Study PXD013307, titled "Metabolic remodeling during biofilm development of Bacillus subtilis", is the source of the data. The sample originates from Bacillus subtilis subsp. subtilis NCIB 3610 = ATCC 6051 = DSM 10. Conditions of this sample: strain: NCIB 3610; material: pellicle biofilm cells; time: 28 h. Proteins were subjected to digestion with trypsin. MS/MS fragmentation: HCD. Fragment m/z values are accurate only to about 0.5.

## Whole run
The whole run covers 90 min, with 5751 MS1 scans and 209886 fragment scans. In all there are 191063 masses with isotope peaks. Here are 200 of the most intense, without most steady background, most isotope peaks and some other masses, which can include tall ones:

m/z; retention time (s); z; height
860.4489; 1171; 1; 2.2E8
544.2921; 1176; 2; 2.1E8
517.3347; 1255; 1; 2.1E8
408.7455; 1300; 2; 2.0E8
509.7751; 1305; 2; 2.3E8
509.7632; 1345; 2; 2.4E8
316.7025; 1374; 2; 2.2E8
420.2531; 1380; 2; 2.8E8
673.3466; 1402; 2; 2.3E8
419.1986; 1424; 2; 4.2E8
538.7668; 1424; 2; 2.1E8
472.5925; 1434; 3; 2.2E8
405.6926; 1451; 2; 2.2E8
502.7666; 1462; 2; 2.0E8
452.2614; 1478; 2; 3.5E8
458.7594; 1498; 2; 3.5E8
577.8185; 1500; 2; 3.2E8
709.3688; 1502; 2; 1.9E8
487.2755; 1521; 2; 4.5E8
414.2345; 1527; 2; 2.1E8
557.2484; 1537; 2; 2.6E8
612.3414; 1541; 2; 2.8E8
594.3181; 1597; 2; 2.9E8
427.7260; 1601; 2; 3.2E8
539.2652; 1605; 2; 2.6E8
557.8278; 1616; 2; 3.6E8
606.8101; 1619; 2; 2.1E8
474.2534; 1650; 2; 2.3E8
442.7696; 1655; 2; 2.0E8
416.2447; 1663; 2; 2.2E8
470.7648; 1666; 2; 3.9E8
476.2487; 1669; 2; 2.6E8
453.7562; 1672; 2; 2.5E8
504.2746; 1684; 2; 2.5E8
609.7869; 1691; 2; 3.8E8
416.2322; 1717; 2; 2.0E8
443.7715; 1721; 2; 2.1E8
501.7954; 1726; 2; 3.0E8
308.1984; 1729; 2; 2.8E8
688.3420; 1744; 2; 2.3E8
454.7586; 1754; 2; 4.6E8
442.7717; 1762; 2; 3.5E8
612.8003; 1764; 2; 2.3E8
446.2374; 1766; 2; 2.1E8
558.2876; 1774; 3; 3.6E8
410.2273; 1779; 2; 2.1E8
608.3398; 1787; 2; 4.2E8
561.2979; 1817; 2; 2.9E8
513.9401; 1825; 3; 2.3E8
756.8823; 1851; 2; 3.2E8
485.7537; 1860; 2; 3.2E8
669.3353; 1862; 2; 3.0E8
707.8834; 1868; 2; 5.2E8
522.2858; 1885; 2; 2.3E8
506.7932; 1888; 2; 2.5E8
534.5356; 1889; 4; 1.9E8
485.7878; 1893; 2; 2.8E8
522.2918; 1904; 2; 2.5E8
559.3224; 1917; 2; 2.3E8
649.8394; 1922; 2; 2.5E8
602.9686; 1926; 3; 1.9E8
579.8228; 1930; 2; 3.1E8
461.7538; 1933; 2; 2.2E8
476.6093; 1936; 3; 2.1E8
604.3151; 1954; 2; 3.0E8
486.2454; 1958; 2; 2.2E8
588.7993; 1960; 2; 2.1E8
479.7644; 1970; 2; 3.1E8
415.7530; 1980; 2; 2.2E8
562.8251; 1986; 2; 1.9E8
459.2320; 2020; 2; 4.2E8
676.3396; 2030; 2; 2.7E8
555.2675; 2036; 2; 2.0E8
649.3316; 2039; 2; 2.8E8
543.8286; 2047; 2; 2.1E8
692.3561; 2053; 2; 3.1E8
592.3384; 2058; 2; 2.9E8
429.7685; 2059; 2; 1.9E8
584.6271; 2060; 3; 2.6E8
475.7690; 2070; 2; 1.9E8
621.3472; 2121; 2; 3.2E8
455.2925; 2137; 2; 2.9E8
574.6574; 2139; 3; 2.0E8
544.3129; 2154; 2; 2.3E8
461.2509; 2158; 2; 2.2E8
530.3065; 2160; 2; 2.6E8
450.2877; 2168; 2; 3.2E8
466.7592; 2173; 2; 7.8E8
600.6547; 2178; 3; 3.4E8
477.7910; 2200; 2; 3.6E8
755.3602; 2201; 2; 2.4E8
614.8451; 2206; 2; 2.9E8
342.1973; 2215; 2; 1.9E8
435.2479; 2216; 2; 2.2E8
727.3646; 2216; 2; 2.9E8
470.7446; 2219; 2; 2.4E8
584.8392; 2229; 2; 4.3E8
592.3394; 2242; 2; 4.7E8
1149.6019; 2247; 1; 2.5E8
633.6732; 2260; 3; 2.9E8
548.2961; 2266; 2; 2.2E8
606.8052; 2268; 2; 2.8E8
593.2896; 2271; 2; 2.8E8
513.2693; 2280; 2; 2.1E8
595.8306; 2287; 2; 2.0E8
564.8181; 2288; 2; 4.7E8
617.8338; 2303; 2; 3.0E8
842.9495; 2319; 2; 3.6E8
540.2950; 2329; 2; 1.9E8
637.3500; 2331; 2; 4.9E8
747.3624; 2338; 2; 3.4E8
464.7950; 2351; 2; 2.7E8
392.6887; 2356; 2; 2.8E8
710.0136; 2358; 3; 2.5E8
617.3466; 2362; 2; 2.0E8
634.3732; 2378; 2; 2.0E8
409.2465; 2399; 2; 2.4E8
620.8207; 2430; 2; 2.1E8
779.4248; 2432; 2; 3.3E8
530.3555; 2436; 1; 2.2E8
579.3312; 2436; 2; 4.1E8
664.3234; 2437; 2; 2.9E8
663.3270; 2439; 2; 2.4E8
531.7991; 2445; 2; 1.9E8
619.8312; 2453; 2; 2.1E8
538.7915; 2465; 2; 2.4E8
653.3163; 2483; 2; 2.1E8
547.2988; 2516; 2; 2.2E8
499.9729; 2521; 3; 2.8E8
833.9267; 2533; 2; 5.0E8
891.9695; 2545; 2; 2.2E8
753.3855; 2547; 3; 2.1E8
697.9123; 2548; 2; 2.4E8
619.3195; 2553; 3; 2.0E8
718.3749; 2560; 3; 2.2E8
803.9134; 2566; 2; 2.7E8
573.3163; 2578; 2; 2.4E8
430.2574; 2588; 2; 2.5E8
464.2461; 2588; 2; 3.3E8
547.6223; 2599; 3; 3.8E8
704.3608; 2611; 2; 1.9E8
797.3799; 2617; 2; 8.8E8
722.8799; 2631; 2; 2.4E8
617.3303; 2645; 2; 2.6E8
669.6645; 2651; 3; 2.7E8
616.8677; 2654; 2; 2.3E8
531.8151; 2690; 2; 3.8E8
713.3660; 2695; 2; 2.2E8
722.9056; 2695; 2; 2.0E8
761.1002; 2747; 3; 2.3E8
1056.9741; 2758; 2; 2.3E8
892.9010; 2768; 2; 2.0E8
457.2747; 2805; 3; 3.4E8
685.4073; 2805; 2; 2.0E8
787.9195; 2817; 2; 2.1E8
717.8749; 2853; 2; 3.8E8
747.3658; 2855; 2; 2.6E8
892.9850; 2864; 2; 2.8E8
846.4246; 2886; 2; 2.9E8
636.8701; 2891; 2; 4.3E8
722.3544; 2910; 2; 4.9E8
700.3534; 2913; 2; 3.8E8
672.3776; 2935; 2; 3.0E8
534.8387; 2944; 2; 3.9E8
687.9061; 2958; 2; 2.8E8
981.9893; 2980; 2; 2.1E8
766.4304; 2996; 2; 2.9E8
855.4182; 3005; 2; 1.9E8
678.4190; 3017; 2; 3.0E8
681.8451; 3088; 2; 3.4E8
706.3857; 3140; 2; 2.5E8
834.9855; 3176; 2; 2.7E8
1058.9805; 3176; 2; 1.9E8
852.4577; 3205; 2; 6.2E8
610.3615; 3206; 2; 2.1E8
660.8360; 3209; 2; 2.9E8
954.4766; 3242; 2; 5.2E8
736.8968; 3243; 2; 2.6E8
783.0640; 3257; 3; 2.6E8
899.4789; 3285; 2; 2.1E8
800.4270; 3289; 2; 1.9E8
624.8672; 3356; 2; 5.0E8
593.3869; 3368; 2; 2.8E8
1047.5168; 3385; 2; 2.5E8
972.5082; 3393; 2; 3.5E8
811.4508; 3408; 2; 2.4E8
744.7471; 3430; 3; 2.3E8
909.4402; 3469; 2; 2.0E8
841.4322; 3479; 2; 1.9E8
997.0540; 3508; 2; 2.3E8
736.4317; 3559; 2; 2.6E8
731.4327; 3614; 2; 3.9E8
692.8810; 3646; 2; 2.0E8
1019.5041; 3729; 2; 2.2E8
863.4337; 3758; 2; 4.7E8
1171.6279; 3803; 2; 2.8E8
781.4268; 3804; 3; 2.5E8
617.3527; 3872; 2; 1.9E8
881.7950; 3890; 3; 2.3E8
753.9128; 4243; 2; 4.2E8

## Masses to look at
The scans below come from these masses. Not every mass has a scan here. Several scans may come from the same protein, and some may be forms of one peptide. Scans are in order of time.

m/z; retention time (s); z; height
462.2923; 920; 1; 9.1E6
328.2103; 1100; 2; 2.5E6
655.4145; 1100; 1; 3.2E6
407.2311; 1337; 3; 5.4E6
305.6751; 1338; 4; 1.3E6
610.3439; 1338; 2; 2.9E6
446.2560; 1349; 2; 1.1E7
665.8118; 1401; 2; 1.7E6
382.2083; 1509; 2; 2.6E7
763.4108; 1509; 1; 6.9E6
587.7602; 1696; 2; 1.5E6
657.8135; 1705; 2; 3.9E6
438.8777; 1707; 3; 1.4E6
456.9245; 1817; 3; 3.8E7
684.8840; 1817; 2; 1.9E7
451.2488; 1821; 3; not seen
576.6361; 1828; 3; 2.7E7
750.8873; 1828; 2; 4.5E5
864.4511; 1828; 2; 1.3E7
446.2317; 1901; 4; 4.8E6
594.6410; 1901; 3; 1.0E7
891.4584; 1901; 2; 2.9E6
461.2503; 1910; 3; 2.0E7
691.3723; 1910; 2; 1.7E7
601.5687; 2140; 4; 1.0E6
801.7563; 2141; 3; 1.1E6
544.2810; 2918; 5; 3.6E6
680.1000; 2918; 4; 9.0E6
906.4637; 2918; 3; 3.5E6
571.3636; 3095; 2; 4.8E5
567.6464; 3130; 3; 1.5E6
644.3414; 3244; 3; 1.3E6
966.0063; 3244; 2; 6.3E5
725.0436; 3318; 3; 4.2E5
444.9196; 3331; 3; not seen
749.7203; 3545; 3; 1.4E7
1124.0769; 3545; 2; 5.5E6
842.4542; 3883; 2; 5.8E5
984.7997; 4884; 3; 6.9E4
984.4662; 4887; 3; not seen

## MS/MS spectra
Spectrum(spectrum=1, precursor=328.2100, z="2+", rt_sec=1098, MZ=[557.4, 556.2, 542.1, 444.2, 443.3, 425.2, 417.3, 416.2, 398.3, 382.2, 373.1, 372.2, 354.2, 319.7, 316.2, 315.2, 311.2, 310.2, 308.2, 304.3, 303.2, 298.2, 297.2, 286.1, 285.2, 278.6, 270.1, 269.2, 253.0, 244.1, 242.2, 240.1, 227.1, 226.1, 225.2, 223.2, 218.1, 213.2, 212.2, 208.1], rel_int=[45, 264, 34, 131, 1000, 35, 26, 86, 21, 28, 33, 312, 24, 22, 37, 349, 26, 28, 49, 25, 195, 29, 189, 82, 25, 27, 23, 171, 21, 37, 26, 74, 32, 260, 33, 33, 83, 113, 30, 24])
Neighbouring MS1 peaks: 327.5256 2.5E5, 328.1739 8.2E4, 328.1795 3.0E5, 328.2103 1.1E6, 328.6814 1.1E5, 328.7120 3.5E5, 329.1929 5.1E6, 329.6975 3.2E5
Assigned peaks: y2+ (218.1), y3+ (315.2), y4+ (372.2), y5+ (443.3), y6+ (556.2), b2+ (213.2), y3-H2O+ (297.2), y4+ M+1 (373.1), y5+ M+1 (444.2), y6+ M+1 (557.4)
Proposed sequence: VIAGPAK
Reliability: 99%
Not ruled out: none
From: ATP-dependent zinc metalloprotease FtsH (ftsH, P37476)

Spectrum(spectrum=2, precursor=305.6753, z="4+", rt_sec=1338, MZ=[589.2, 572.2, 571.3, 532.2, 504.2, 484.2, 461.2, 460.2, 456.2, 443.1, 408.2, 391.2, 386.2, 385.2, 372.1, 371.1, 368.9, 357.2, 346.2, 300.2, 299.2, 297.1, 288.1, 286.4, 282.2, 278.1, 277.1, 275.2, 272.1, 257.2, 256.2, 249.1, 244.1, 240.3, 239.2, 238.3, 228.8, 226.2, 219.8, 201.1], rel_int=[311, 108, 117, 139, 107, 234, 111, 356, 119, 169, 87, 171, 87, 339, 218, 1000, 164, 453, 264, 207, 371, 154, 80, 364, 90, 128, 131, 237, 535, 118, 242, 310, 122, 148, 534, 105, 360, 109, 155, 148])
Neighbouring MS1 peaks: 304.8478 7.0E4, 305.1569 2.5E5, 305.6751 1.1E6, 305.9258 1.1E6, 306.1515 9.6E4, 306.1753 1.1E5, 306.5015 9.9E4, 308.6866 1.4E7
Assigned peaks: y2+ (275.2), y3+ (346.2), y4+ (460.2), y5+ (589.2), y6++ (368.9), b3+ (371.1), b4+ (484.2), a4+ (456.2), b3+ M+1 (372.1), y4+ M+1 (461.2)
Proposed sequence: VRDLFENAKK
Reliability: 99%
Not ruled out: none
From: ATP-dependent zinc metalloprotease FtsH (ftsH, P37476)

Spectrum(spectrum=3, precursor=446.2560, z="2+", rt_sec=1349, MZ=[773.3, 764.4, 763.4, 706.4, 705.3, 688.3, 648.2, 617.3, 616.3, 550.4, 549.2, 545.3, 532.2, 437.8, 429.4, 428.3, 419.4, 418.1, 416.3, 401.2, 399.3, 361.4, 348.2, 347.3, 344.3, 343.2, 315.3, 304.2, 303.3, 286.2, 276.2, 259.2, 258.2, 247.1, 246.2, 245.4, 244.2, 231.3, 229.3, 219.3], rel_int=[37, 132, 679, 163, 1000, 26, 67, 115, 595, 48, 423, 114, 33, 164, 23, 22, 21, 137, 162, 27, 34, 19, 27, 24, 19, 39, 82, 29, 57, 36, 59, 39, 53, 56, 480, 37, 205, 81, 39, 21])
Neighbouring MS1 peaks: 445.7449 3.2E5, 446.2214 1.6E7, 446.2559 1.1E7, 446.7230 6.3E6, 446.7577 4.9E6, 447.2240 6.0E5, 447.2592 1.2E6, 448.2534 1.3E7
Assigned peaks: y2+ (246.2), y3+ (303.3), y4+ (416.3), y5+ (545.3), y6+ (616.3), y7+ (763.4), b2+ (276.2), b3+ (347.3), y4-NH3+ (399.3), b2-H2O+ (258.2), y6+ M+1 (617.3), y7+ M+1 (764.4)
Proposed sequence: KFAELGAR
Reliability: 99%
Not ruled out: none
From: ATP-dependent zinc metalloprotease FtsH (ftsH, P37476)

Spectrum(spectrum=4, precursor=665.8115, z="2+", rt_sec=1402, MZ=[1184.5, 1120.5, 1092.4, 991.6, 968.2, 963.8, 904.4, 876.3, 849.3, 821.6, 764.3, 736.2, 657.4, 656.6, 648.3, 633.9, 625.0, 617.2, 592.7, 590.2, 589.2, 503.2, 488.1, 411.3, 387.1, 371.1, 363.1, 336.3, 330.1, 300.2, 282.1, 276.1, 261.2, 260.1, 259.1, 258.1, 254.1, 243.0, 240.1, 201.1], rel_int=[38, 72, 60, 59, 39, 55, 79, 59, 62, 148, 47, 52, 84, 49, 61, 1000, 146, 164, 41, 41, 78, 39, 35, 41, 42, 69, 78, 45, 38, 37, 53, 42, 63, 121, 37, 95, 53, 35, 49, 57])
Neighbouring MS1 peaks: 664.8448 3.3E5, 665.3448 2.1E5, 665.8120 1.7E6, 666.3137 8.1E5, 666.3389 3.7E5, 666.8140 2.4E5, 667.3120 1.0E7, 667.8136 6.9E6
Assigned peaks: y2+ (276.1), y3+ (363.1), b3+ (387.1), b4+ (488.1), b5+ (617.2), b6+ (764.3), b7+ (821.6), b8+ (968.2), b10+ (1184.5), y2-H2O+ (258.1), a2+ (260.1)
Proposed sequence: RMVTEFGM[Oxidation]SEK
Reliability: 99%
Not ruled out: none
From: ATP-dependent zinc metalloprotease FtsH (ftsH, P37476)

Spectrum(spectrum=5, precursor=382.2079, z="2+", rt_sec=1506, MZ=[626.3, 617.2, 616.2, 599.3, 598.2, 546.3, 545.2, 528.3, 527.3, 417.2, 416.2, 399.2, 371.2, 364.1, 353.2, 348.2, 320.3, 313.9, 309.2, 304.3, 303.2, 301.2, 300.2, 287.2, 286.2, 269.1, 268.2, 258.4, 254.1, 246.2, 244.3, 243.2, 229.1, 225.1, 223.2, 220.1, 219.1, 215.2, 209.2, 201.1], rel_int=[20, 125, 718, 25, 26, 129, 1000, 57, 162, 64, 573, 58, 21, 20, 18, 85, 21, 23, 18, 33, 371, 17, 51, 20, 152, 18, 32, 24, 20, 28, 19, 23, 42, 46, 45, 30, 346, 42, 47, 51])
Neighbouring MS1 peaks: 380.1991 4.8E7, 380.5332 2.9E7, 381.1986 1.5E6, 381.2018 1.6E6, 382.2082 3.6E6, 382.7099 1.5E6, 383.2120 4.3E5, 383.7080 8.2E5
Against scan 3, the neutral mass is about 128.10 Da lighter. Shared peaks include scan 3's y2+, y3+, y4+, y5+ and y6+. Moved by the same mass: scan 3's b3+ to 219.1 (b2+ here).
Assigned peaks: y2+ (246.2), y3+ (303.2), y4+ (416.2), y5+ (545.2), y6+ (616.2), b2+ (219.1), b3+ (348.2), y2-NH3+ (229.1), y3-NH3+ (286.2), y4-NH3+ (399.2), y5-H2O+ (527.3), y6-H2O+ (598.2), b2-H2O+ (201.1), y4+ M+1 (417.2), y5+ M+1 (546.3), y6+ M+1 (617.2)
Proposed sequence: FAELGAR
Reliability: 98%
Not ruled out: none
From: ATP-dependent zinc metalloprotease FtsH (ftsH, P37476)

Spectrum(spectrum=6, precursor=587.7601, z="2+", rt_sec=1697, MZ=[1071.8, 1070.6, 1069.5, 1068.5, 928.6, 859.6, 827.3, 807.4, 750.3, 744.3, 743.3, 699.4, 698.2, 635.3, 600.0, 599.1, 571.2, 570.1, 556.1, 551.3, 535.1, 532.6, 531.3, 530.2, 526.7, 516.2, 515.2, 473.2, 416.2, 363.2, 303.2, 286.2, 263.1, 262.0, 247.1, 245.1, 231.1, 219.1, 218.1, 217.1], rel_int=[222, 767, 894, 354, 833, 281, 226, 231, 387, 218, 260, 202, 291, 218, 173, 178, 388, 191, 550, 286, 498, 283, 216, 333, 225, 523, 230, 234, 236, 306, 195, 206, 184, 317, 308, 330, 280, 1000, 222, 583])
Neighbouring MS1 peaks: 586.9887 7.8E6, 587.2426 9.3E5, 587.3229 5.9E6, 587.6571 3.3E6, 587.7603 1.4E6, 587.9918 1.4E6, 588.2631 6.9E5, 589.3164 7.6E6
Assigned peaks: y3+ (363.2), y5+ (551.3), y6+ (698.2), y7+ (827.3), y8+ (928.6), b2+ (247.1), a2+ (219.1)
Proposed sequence: M[Oxidation]VTEFGMSEK
Reliability: 99%
Not ruled out: none
From: ATP-dependent zinc metalloprotease FtsH (ftsH, P37476)

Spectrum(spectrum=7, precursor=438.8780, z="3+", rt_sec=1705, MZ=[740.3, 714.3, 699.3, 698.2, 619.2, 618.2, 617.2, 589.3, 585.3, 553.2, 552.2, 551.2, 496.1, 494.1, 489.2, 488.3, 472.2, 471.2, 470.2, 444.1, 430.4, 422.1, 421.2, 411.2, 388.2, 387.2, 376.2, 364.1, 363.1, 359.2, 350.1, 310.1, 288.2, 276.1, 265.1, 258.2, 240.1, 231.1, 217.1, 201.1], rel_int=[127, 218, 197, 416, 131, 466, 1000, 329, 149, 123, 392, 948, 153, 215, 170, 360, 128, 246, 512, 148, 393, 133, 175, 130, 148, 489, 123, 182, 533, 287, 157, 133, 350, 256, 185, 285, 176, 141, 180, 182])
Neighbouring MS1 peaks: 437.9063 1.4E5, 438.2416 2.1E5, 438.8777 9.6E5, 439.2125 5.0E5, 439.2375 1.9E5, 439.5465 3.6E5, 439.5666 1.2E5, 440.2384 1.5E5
Against scan 4, this peptide measures about 16.00 Da lighter. Recurring here: that scan's b3+, b4+, b5+ and y3+.
Assigned peaks: y3+ (363.1), y4+ (494.1), y5+ (551.2), y6+ (698.2), y6++ (350.1), b2+ (288.2), b3+ (387.2), b4+ (488.3), b5+ (617.2), b7++ (411.2), b4-H2O+ (470.2), a3+ (359.2), y2+ or y5++ (276.1), y3+ M+1 (364.1), b3+ M+1 (388.2), y5+ M+1 (552.2), b5+ M+1 (618.2), y6+ M+1 (699.3)
Proposed sequence: RMVTEFGMSEK
Reliability: 99%
Not ruled out: none
From: ATP-dependent zinc metalloprotease FtsH (ftsH, P37476)

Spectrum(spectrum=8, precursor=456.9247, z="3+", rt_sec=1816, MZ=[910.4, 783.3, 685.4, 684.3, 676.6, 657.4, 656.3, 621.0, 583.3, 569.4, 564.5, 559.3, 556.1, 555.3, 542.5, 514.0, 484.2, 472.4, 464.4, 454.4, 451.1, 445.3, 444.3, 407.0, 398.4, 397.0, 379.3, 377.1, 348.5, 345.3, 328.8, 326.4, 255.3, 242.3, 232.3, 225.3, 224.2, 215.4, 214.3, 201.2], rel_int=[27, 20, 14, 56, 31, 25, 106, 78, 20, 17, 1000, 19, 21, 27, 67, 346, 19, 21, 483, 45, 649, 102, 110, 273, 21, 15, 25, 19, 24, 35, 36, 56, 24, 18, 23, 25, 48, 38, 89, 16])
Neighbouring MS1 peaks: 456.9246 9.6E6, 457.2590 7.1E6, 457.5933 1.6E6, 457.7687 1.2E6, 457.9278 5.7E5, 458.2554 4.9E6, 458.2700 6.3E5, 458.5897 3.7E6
Assigned peaks: y2+ (232.3), y3+ (345.3), y4+ (444.3), y5+ (559.3), y6+ (656.3), y6++ (328.8), y7++ (407.0), y8++ (464.4), y9++ (514.0), y10++ (564.5), y11++ (621.0), b2-H2O+ (224.2), b8-H2O++ (454.4), a2+ or y2-H2O+ (214.3), p-H2O+++ (451.1), y6+ M+1 (657.4)
Proposed sequence: QITVDRPDVIGR
Reliability: 99%
Not ruled out: none
From: ATP-dependent zinc metalloprotease FtsH (ftsH, P37476)

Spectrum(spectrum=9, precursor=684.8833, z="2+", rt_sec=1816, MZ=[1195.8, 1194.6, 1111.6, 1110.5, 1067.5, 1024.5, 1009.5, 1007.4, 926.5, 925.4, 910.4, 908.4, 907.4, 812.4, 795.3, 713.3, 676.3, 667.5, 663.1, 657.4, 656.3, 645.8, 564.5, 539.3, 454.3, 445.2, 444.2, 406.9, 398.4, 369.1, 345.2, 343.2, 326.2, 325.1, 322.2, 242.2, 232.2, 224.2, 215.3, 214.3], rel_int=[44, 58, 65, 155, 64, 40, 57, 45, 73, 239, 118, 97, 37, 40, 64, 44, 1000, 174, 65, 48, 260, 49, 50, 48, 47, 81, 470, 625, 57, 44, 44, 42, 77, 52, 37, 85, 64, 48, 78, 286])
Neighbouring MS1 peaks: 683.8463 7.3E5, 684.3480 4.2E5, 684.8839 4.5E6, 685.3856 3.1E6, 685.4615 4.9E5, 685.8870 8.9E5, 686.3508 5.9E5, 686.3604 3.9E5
Same neutral mass as scan 8, at another charge and at about the same time. Recurring here: that scan's y2+, y3+, y4+, y6+, y7++ and y10++.
Assigned peaks: y2+ (232.2), y3+ (345.2), y4+ (444.2), y6+ (656.3), y7+ (812.4), y7++ (406.9), y10++ (564.5), b2+ (242.2), b3+ (343.2), b6+ (713.3), b8+ (925.4), b9+ (1024.5), b11+ (1194.6), y8-NH3+ (910.4), y9-NH3+ (1009.5), y10-NH3+ (1110.5), b2-H2O+ (224.2), b3-H2O+ (325.1), b3-NH3+ (326.2), b5-H2O+ (539.3), b8-H2O+ (907.4), b8-NH3+ (908.4), b9-NH3+ (1007.4), p-H2O++ (676.3), y4+ M+1 (445.2), y6+ M+1 (657.4), b8+ M+1 (926.5), y10-NH3+ M+1 (1111.6)
Proposed sequence: QITVDRPDVIGR
Reliability: 99%
Not ruled out: none
From: ATP-dependent zinc metalloprotease FtsH (ftsH, P37476)

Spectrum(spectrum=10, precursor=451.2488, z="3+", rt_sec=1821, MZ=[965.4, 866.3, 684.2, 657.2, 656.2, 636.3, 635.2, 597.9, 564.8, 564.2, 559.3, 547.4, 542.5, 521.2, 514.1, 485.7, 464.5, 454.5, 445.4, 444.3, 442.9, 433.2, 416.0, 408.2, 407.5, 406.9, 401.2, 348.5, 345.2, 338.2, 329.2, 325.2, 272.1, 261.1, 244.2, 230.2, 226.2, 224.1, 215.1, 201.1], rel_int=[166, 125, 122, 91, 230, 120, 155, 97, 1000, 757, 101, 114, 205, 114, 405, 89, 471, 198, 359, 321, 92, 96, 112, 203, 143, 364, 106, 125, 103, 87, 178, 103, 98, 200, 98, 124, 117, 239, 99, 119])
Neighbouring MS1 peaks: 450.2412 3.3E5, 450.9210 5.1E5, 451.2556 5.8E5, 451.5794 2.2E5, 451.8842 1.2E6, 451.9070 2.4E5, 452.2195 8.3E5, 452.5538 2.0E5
Against scan 9, the neutral mass is about 17.03 Da lighter. Recurring here: scan 9's y3+, y4+, y6+, y7++ and y10++.
Assigned peaks: y3+ (345.2), y4+ (444.3), y5+ (559.3), y6+ (656.2), y7++ (406.9), y8++ (464.5), y9++ (514.1), y10++ (564.2), y2-NH3+ (215.1), b4-NH3+ (408.2), p-H2O+++ (445.4), y6+ M+1 (657.2)
Proposed sequence: [Gln->pyro-Glu]-QITVDRPDVIGR
Reliability: 99%
Not ruled out: none
From: ATP-dependent zinc metalloprotease FtsH (ftsH, P37476)

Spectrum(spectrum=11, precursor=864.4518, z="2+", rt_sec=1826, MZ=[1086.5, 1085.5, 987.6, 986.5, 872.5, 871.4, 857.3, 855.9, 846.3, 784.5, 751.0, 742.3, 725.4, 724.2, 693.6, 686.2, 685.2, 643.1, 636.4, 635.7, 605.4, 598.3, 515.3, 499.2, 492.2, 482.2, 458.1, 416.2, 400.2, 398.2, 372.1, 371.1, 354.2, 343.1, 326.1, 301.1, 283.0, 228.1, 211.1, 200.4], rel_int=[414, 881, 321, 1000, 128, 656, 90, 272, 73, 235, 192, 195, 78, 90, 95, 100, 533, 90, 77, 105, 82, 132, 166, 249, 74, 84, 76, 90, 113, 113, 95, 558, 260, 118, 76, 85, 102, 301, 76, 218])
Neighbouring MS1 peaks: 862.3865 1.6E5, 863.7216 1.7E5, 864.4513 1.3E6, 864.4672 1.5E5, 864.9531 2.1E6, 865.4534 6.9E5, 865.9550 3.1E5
Assigned peaks: y3+ (371.1), y4+ (499.2), y5+ (598.3), y6+ (685.2), y7+ (784.5), y8+ (871.4), y9+ (986.5), y10+ (1085.5), y12++ (635.7), y13++ (693.6), y14++ (751.0), b2+ (228.1), b3+ (343.1), b4+ (458.1), b5+ (515.3), b6+ (643.1), b7+ (742.3), b8+ (857.3), y3-NH3+ (354.2), y4-NH3+ (482.2), b2-NH3+ (211.1), b3-NH3+ (326.1), b7-H2O+ (724.2), y3+ M+1 (372.1), y6+ M+1 (686.2), y8+ M+1 (872.5), y9+ M+1 (987.6), y10+ M+1 (1086.5)
Proposed sequence: NLDDGKVDSVSVQPVR
Reliability: 99%
Not ruled out: none
From: ATP-dependent zinc metalloprotease FtsH (ftsH, P37476)

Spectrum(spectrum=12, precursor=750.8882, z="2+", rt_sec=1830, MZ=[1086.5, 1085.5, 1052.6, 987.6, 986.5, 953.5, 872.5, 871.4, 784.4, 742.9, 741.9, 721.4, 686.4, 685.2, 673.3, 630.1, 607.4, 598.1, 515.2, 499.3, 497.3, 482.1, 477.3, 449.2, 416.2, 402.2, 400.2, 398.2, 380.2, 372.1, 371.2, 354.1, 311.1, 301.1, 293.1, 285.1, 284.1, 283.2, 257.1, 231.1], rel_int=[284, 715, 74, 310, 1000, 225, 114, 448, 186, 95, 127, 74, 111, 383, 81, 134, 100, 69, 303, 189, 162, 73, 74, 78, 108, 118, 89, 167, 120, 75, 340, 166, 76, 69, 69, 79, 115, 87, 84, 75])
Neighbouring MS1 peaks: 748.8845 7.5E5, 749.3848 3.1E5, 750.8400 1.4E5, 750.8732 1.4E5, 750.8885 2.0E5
Compared with scan 11, the neutral mass is about 227.13 Da lighter. The two peak together, so the shorter may have broken off the longer in the ion source. Recurring here: that scan's y3+, y4+, y6+, y7+, y8+, y9+ and y10+. Shifted by that mass: that scan's b4+ to 231.1 (b2+ here), b6+ to 416.2 (b4+ here), b7+ to 515.2 (b5+ here), b8+ to 630.1 (b6+ here).
Assigned peaks: y3+ (371.2), y4+ (499.3), y6+ (685.2), y7+ (784.4), y8+ (871.4), y9+ (986.5), y10+ (1085.5), y11++ (607.4), b2+ (231.1), b4+ (416.2), b5+ (515.2), b6+ (630.1), y2-NH3+ (257.1), y3-NH3+ (354.1), y4-NH3+ (482.1), b4-H2O+ (398.2), b5-H2O+ (497.3), p-H2O++ (741.9), y3+ M+1 (372.1), y6+ M+1 (686.4), y8+ M+1 (872.5), y9+ M+1 (987.6), y10+ M+1 (1086.5)
Proposed sequence: DDGKVDSVSVQPVR
Reliability: 99%
Not ruled out: none
From: ATP-dependent zinc metalloprotease FtsH (ftsH, P37476)

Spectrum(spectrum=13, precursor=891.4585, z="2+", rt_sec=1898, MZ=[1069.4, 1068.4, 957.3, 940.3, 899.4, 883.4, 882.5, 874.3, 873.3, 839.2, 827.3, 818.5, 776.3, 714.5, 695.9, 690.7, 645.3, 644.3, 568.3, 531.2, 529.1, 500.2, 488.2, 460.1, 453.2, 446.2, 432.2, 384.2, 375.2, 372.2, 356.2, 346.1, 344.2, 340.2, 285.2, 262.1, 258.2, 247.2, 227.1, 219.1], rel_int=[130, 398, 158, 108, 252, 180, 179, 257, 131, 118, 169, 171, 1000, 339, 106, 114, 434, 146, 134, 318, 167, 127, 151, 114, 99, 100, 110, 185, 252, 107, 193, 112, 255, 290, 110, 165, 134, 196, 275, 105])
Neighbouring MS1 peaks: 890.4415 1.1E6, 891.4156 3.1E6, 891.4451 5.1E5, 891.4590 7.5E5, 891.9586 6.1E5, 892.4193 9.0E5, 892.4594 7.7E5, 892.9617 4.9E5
Assigned peaks: y2+ (262.1), y3+ (375.2), y4+ (488.2), y6+ (714.5), b6+ (839.2), b7+ (940.3), b8+ (1068.4), b2-H2O+ (227.1), b3-NH3+ (384.2), p-H2O++ (882.5), b8+ M+1 (1069.4)
Proposed sequence: EDRYFQTKPELLDK
Reliability: 99%
Not ruled out: none
From: ATP-dependent zinc metalloprotease FtsH (ftsH, P37476)

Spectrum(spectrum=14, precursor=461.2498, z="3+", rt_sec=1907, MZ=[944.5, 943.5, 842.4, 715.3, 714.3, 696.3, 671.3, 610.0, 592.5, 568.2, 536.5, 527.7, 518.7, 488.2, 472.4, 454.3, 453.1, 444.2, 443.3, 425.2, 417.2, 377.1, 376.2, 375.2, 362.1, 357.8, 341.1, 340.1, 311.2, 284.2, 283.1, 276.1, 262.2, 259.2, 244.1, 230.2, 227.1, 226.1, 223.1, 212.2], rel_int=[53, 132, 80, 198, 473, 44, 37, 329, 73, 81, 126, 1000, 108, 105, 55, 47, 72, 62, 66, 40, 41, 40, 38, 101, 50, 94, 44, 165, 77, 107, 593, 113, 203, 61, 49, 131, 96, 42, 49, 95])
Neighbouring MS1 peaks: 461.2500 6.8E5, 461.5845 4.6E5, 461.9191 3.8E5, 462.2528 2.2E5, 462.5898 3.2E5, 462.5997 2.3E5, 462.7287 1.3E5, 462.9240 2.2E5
Relative to scan 13, the neutral mass is about 400.17 Da lighter. Recurring here: scan 13's y2+, y3+, y4+ and y6+.
Assigned peaks: y2+ (262.2), y3+ (375.2), y4+ (488.2), y6+ (714.3), y6++ (357.8), y7+ (842.4), y8+ (943.5), y8++ (472.4), y9++ (536.5), y10++ (610.0), b2+ (311.2), y2-H2O+ (244.1), a2+ (283.1), y9-H2O++ or y9-NH3++ (527.7), y6+ M+1 (715.3), y8+ M+1 (944.5)
Proposed sequence: YFQTKPELLDK
Reliability: 99%
Not ruled out: none
From: ATP-dependent zinc metalloprotease FtsH (ftsH, P37476)

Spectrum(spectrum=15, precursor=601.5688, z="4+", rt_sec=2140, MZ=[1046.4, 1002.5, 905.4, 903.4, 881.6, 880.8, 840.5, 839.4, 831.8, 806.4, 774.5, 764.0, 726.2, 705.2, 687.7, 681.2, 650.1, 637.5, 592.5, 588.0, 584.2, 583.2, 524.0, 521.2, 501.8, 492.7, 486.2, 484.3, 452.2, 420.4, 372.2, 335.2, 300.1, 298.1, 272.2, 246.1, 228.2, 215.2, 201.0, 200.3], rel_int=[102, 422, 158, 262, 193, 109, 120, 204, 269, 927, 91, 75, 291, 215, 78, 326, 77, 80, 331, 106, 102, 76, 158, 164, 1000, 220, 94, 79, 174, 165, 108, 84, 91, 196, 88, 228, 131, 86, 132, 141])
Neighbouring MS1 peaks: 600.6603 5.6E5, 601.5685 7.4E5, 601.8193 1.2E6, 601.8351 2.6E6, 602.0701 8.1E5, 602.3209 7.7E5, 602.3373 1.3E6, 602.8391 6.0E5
Assigned peaks: y2+ (246.1), y9+ (1046.4), y9++ (524.0), y12++ (681.2), y15++ (831.8), y19+++ (687.7), y20+++ (726.2), y21+++ (764.0), b2+ (228.2), y4-NH3+ (521.2), b8-H2O+ (839.4), y10++ or y16+++ (588.0), y5+ or y11++ (637.5), b8-H2O+ M+1 (840.5)
Proposed sequence: NLDDGKVDSVSVQPVRGVYEVK
Reliability: 90%
Not ruled out: none
From: ATP-dependent zinc metalloprotease FtsH (ftsH, P37476)

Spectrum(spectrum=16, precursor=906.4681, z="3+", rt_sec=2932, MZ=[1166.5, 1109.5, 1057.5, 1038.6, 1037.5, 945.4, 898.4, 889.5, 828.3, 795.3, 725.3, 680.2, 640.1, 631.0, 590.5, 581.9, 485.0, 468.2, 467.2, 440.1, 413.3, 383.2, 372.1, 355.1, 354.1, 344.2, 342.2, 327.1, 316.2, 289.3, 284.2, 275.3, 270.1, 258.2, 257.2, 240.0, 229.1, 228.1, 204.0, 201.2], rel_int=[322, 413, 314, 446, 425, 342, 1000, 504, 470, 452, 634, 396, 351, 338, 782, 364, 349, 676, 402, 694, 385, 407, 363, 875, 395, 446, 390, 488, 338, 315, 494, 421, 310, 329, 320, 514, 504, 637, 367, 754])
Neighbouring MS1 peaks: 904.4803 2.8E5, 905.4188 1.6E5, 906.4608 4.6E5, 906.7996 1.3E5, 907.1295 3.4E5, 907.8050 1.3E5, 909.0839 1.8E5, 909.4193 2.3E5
Assigned peaks: y2+ (284.2), y3+ (383.2), y9+ (1057.5), b2+ (228.1), b3+ (327.1), b11++ (590.5), b12++ (640.1), b14++ (725.3)
Proposed sequence: NIVAYHEGGHTVIGLVLDEADMVHK
Reliability: 90%
Not ruled out: none
From: ATP-dependent zinc metalloprotease FtsH (ftsH, P37476)

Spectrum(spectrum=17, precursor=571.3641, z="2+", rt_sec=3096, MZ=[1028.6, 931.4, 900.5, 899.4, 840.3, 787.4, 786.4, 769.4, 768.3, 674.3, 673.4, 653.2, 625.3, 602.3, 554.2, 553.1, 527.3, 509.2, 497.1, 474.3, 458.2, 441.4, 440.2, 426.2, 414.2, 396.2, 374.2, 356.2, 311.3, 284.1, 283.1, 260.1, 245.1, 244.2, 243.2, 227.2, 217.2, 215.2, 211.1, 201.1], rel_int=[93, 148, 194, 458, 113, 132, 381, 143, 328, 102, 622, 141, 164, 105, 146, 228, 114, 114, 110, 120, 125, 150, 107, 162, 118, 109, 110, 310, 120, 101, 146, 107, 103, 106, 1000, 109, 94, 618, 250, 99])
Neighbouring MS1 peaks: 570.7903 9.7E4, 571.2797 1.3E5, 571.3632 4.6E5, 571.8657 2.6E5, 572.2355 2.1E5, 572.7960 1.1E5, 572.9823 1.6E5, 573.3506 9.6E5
Assigned peaks: y2+ (260.1), y4+ (474.3), y5+ (602.3), y6+ (673.4), y7+ (786.4), y8+ (899.4), y9+ (1028.6), b2+ (243.2), b3+ (356.2), a2+ (215.2), y8-H2O++ or a4+ (441.4), y6+ M+1 (674.3), y7+ M+1 (787.4), y8+ M+1 (900.5)
Proposed sequence: LELIAQTLLK
Reliability: 99%
Not ruled out: none
From: ATP-dependent zinc metalloprotease FtsH (ftsH, P37476)

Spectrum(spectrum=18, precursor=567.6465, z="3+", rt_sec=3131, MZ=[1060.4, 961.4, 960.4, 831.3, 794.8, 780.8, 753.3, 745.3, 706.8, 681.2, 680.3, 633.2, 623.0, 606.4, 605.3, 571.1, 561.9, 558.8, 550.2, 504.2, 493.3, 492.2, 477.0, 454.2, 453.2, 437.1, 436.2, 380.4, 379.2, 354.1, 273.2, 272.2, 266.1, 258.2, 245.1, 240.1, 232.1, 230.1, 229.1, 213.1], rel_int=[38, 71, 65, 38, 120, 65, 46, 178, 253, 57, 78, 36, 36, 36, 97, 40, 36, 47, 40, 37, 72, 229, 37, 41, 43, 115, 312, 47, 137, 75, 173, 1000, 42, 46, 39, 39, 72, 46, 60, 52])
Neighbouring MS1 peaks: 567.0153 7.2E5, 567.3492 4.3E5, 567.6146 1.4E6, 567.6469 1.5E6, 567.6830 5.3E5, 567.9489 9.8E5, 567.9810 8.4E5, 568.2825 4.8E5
Assigned peaks: y2+ (272.2), b2-H2O+ (240.1), b3-NH3+ (354.1), b6-H2O+ (680.3), b12-NH3++ or b12-H2O++ (706.8), p-H2O+++ (561.9)
Proposed sequence: QELVEVVEFLKDPR
Reliability: 60%
Not ruled out: anything else (40%)
From: ATP-dependent zinc metalloprotease FtsH (ftsH, P37476), if the peptide is right

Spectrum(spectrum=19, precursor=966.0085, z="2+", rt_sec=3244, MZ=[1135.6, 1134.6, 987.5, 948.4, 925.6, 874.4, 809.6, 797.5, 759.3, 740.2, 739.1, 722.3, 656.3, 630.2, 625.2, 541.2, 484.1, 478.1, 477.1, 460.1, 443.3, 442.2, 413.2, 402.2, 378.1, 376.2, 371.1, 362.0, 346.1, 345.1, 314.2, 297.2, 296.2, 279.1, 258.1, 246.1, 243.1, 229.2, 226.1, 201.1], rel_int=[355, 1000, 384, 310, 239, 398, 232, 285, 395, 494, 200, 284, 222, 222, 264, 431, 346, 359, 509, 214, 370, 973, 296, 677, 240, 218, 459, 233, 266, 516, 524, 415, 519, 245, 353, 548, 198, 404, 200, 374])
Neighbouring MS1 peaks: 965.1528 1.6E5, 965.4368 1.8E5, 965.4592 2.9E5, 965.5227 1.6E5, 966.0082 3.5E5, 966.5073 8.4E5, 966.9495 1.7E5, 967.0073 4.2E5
Assigned peaks: y4+ (402.2), y6+ (630.2), y7+ (759.3), y8+ (874.4), y9+ (987.5), y10+ (1134.6), y14++ (809.6), b2+ (243.1), b3+ (314.2), b7+ (797.5), b2-NH3+ (226.1), b3-H2O+ (296.2), a6+ (656.3), y10+ M+1 (1135.6)
Proposed sequence: KNAPC[Carbamidomethyl]LIFIDEIDAVGR
Reliability: 99%
Not ruled out: none
From: ATP-dependent zinc metalloprotease FtsH (ftsH, P37476)

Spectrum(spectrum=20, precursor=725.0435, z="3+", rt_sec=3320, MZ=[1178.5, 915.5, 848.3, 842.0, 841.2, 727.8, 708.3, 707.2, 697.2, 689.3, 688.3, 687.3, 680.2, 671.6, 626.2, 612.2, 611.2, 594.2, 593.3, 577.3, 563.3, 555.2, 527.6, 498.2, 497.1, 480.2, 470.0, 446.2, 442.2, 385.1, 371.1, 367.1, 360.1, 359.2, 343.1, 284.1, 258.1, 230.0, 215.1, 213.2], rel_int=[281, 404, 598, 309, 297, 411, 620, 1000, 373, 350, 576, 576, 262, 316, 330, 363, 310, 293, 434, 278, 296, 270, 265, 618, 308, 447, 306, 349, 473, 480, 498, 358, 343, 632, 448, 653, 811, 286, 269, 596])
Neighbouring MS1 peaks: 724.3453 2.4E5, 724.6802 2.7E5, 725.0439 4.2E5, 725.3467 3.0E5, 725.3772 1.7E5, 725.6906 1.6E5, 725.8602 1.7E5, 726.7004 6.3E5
Assigned peaks: no assignments
Proposed sequence: no confident match

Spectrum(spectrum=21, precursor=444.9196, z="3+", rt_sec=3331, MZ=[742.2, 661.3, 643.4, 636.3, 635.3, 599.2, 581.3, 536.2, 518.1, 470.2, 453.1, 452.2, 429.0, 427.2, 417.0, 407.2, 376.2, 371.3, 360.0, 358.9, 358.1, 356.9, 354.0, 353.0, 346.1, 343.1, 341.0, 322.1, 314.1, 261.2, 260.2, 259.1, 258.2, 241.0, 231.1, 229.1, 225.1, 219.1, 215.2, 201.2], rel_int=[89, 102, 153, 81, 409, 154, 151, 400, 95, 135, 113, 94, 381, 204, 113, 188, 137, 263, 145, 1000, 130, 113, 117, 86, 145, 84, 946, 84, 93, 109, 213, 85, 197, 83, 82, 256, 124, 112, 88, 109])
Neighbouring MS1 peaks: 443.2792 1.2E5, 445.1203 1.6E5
Assigned peaks: y2+ (260.2), y3+ (407.2), y4+ (536.2), y5+ (635.3), b2+ (258.2), b4+ (470.2), b5+ (599.2), b2-NH3+ (241.0), b4-H2O+ (452.2), b4-NH3+ (453.1), a3+ (343.1), y5+ M+1 (636.3)
Proposed sequence: QELVEVVEFLK
Reliability: 99%
Not ruled out: none
From: ATP-dependent zinc metalloprotease FtsH (ftsH, P37476)

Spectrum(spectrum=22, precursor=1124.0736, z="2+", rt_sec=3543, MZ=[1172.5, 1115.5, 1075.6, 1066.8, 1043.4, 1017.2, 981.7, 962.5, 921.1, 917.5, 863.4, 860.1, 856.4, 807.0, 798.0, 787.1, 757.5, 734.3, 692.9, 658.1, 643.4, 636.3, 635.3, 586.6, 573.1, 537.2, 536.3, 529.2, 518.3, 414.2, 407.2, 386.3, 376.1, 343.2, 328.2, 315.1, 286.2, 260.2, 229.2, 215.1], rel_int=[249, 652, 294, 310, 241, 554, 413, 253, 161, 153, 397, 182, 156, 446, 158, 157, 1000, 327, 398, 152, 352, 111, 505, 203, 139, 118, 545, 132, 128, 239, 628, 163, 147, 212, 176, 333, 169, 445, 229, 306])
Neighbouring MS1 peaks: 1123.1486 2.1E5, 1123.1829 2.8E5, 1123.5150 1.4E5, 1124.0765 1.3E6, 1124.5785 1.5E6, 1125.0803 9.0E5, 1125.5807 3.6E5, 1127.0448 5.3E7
Against scan 21, this peptide measures about 914.40 Da heavier. Shared peaks include scan 21's y2+, y3+, y4+ and y5+. Shifted by that mass: that scan's b2+ to 1172.5 (b11+ here).
Assigned peaks: y2+ (260.2), y3+ (407.2), y4+ (536.3), y5+ (635.3), y6+ (734.3), y7+ (863.4), y8+ (962.5), y9+ (1075.6), y14++ (860.1), y15++ (917.5), y17++ (981.7), y18++ (1017.2), y19++ (1066.8), b2+ (215.1), b3+ (286.2), b4+ (343.2), b5+ (414.2), b6+ (529.2), b7+ (658.1), b10+ (1043.4), b11+ (1172.5), b12++ (643.4), b13++ (692.9), b14++ (757.5), b15++ (807.0), b16++ (856.4), b17++ (921.1), y4-H2O+ (518.3), a4+ (315.1), a5+ (386.3), p-H2O++ (1115.5), y4+ M+1 (537.2), y5+ M+1 (636.3)
Proposed sequence: DVAGADEEKQELVEVVEFLK
Reliability: 99%
Not ruled out: none
From: ATP-dependent zinc metalloprotease FtsH (ftsH, P37476)

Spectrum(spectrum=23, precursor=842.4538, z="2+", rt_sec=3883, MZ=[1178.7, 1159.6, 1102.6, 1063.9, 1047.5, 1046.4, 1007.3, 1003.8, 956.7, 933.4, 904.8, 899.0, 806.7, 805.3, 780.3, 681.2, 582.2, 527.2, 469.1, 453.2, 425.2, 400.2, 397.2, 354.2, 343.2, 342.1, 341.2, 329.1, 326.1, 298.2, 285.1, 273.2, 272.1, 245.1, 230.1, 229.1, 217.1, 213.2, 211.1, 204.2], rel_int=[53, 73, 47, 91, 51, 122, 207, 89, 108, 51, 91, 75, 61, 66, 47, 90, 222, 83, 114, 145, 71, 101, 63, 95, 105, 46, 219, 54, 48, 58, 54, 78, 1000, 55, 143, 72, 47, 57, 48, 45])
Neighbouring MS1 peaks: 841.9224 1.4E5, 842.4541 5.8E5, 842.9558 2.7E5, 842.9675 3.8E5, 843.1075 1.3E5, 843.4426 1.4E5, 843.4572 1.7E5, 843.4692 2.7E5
Assigned peaks: y2+ (272.1), y8+ (1003.8), y9+ (1102.6), b3+ (354.2), b4+ (453.2), b5+ (582.2), b6+ (681.2), b7+ (780.3), a2+ (213.2), a3+ (326.1), a4+ (425.2)
Proposed sequence: [Gln->pyro-Glu]-QELVEVVEFLKDPR
Reliability: 90%
Not ruled out: none
From: ATP-dependent zinc metalloprotease FtsH (ftsH, P37476)

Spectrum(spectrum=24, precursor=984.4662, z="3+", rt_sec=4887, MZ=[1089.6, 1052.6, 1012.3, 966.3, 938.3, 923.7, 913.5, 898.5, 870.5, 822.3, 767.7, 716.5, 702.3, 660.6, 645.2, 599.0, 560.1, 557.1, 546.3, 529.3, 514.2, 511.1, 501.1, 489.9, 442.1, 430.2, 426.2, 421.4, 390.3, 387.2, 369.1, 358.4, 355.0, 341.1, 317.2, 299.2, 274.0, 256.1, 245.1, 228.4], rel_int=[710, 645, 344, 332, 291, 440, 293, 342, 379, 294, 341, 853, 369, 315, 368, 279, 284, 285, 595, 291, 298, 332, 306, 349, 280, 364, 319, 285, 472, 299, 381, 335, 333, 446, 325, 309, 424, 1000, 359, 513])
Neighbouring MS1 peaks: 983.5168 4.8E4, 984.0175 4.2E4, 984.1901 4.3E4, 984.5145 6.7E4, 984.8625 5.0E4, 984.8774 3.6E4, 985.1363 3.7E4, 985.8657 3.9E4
Assigned peaks: y4+ (390.3), y6+ (546.3), y7+ (645.2), y9+ (923.7), y10+ (1052.6), b6+ (560.1), b8+ (716.5), y6-NH3+ (529.3), b11-H2O+ (1089.6)
Proposed sequence: AC[Carbamidomethyl]AGEAGVPFFSISGSDFVEMFVGVGASR
Reliability: 90%
Not ruled out: none
From: ATP-dependent zinc metalloprotease FtsH (ftsH, P37476)

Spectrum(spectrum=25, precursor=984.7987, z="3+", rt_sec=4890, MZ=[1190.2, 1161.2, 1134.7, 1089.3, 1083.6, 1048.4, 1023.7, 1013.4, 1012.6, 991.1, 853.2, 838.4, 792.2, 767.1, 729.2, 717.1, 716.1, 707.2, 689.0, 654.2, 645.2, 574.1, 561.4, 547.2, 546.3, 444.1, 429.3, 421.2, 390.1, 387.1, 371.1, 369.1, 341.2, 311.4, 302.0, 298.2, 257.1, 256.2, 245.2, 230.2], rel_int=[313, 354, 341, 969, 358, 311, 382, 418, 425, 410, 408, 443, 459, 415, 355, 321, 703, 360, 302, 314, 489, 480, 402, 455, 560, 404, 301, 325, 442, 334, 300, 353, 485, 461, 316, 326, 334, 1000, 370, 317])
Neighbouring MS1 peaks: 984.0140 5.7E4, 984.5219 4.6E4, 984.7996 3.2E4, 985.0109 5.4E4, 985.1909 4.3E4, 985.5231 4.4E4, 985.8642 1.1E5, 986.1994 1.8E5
Assigned peaks: y4+ (390.1), y6+ (546.3), y7+ (645.2), y8+ (792.2), b8+ (716.1), b8+ M+1 (717.1)
Proposed sequence: AC[Carbamidomethyl]AGEAGVPFFSISGSDFVEMFVGVGASR via the M+1 peak
Reliability: 90%
Not ruled out: none
From: ATP-dependent zinc metalloprotease FtsH (ftsH, P37476)

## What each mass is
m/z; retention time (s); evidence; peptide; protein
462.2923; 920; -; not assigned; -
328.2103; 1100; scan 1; VIAGPAK; ftsH
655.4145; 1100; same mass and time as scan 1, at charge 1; VIAGPAK; ftsH
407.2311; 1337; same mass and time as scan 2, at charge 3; VRDLFENAKK; ftsH
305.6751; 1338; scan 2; VRDLFENAKK; ftsH
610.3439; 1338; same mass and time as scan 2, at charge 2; VRDLFENAKK; ftsH
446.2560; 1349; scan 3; KFAELGAR; ftsH
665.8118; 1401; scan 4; RMVTEFGM[Oxidation]SEK; ftsH
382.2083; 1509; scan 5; FAELGAR; ftsH
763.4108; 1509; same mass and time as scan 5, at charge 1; FAELGAR; ftsH
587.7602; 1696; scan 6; M[Oxidation]VTEFGMSEK; ftsH
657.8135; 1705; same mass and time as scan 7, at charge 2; RMVTEFGMSEK; ftsH
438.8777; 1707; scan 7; RMVTEFGMSEK; ftsH
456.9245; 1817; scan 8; QITVDRPDVIGR; ftsH
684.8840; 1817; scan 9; QITVDRPDVIGR; ftsH
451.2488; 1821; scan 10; [Gln->pyro-Glu]-QITVDRPDVIGR; ftsH
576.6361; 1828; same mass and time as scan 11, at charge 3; NLDDGKVDSVSVQPVR; ftsH
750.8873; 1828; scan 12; DDGKVDSVSVQPVR; ftsH
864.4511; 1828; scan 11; NLDDGKVDSVSVQPVR; ftsH
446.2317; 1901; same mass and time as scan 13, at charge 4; EDRYFQTKPELLDK; ftsH
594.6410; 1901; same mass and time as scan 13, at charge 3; EDRYFQTKPELLDK; ftsH
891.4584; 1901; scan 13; EDRYFQTKPELLDK; ftsH
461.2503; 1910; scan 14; YFQTKPELLDK; ftsH
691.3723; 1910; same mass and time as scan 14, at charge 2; YFQTKPELLDK; ftsH
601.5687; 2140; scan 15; NLDDGKVDSVSVQPVRGVYEVK; ftsH
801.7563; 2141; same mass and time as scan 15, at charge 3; NLDDGKVDSVSVQPVRGVYEVK; ftsH
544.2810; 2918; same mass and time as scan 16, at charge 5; NIVAYHEGGHTVIGLVLDEADMVHK; ftsH
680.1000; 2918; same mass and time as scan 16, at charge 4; NIVAYHEGGHTVIGLVLDEADMVHK; ftsH
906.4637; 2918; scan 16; NIVAYHEGGHTVIGLVLDEADMVHK; ftsH
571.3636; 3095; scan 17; LELIAQTLLK; ftsH
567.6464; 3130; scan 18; QELVEVVEFLKDPR (uncertain); ftsH, if the peptide is right
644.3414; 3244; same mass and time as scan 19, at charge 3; KNAPC[Carbamidomethyl]LIFIDEIDAVGR; ftsH
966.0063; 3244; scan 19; KNAPC[Carbamidomethyl]LIFIDEIDAVGR; ftsH
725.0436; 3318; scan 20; not assigned; -
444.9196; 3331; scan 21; QELVEVVEFLK; ftsH
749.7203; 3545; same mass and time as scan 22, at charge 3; DVAGADEEKQELVEVVEFLK; ftsH
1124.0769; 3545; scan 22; DVAGADEEKQELVEVVEFLK; ftsH
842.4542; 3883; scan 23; [Gln->pyro-Glu]-QELVEVVEFLKDPR; ftsH
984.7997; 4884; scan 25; AC[Carbamidomethyl]AGEAGVPFFSISGSDFVEMFVGVGASR via the M+1 peak; ftsH
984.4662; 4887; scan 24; AC[Carbamidomethyl]AGEAGVPFFSISGSDFVEMFVGVGASR; ftsH

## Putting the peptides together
- Scans 1, 2, 3, 4, 5, 6, 7, 8, 9, 10, 11, 12, 13, 14, 15, 16, 17, 19, 21, 22, 23, 24 and 25: 19 peptides of ATP-dependent zinc metalloprotease FtsH (ftsH, P37476). These scans cover residues 43-64, 162-192, 213-267, 325-336, 401-407, 418-442, 461-474, 509-519 and 579-588 of its 637 residues. Scan 18 may belong here too.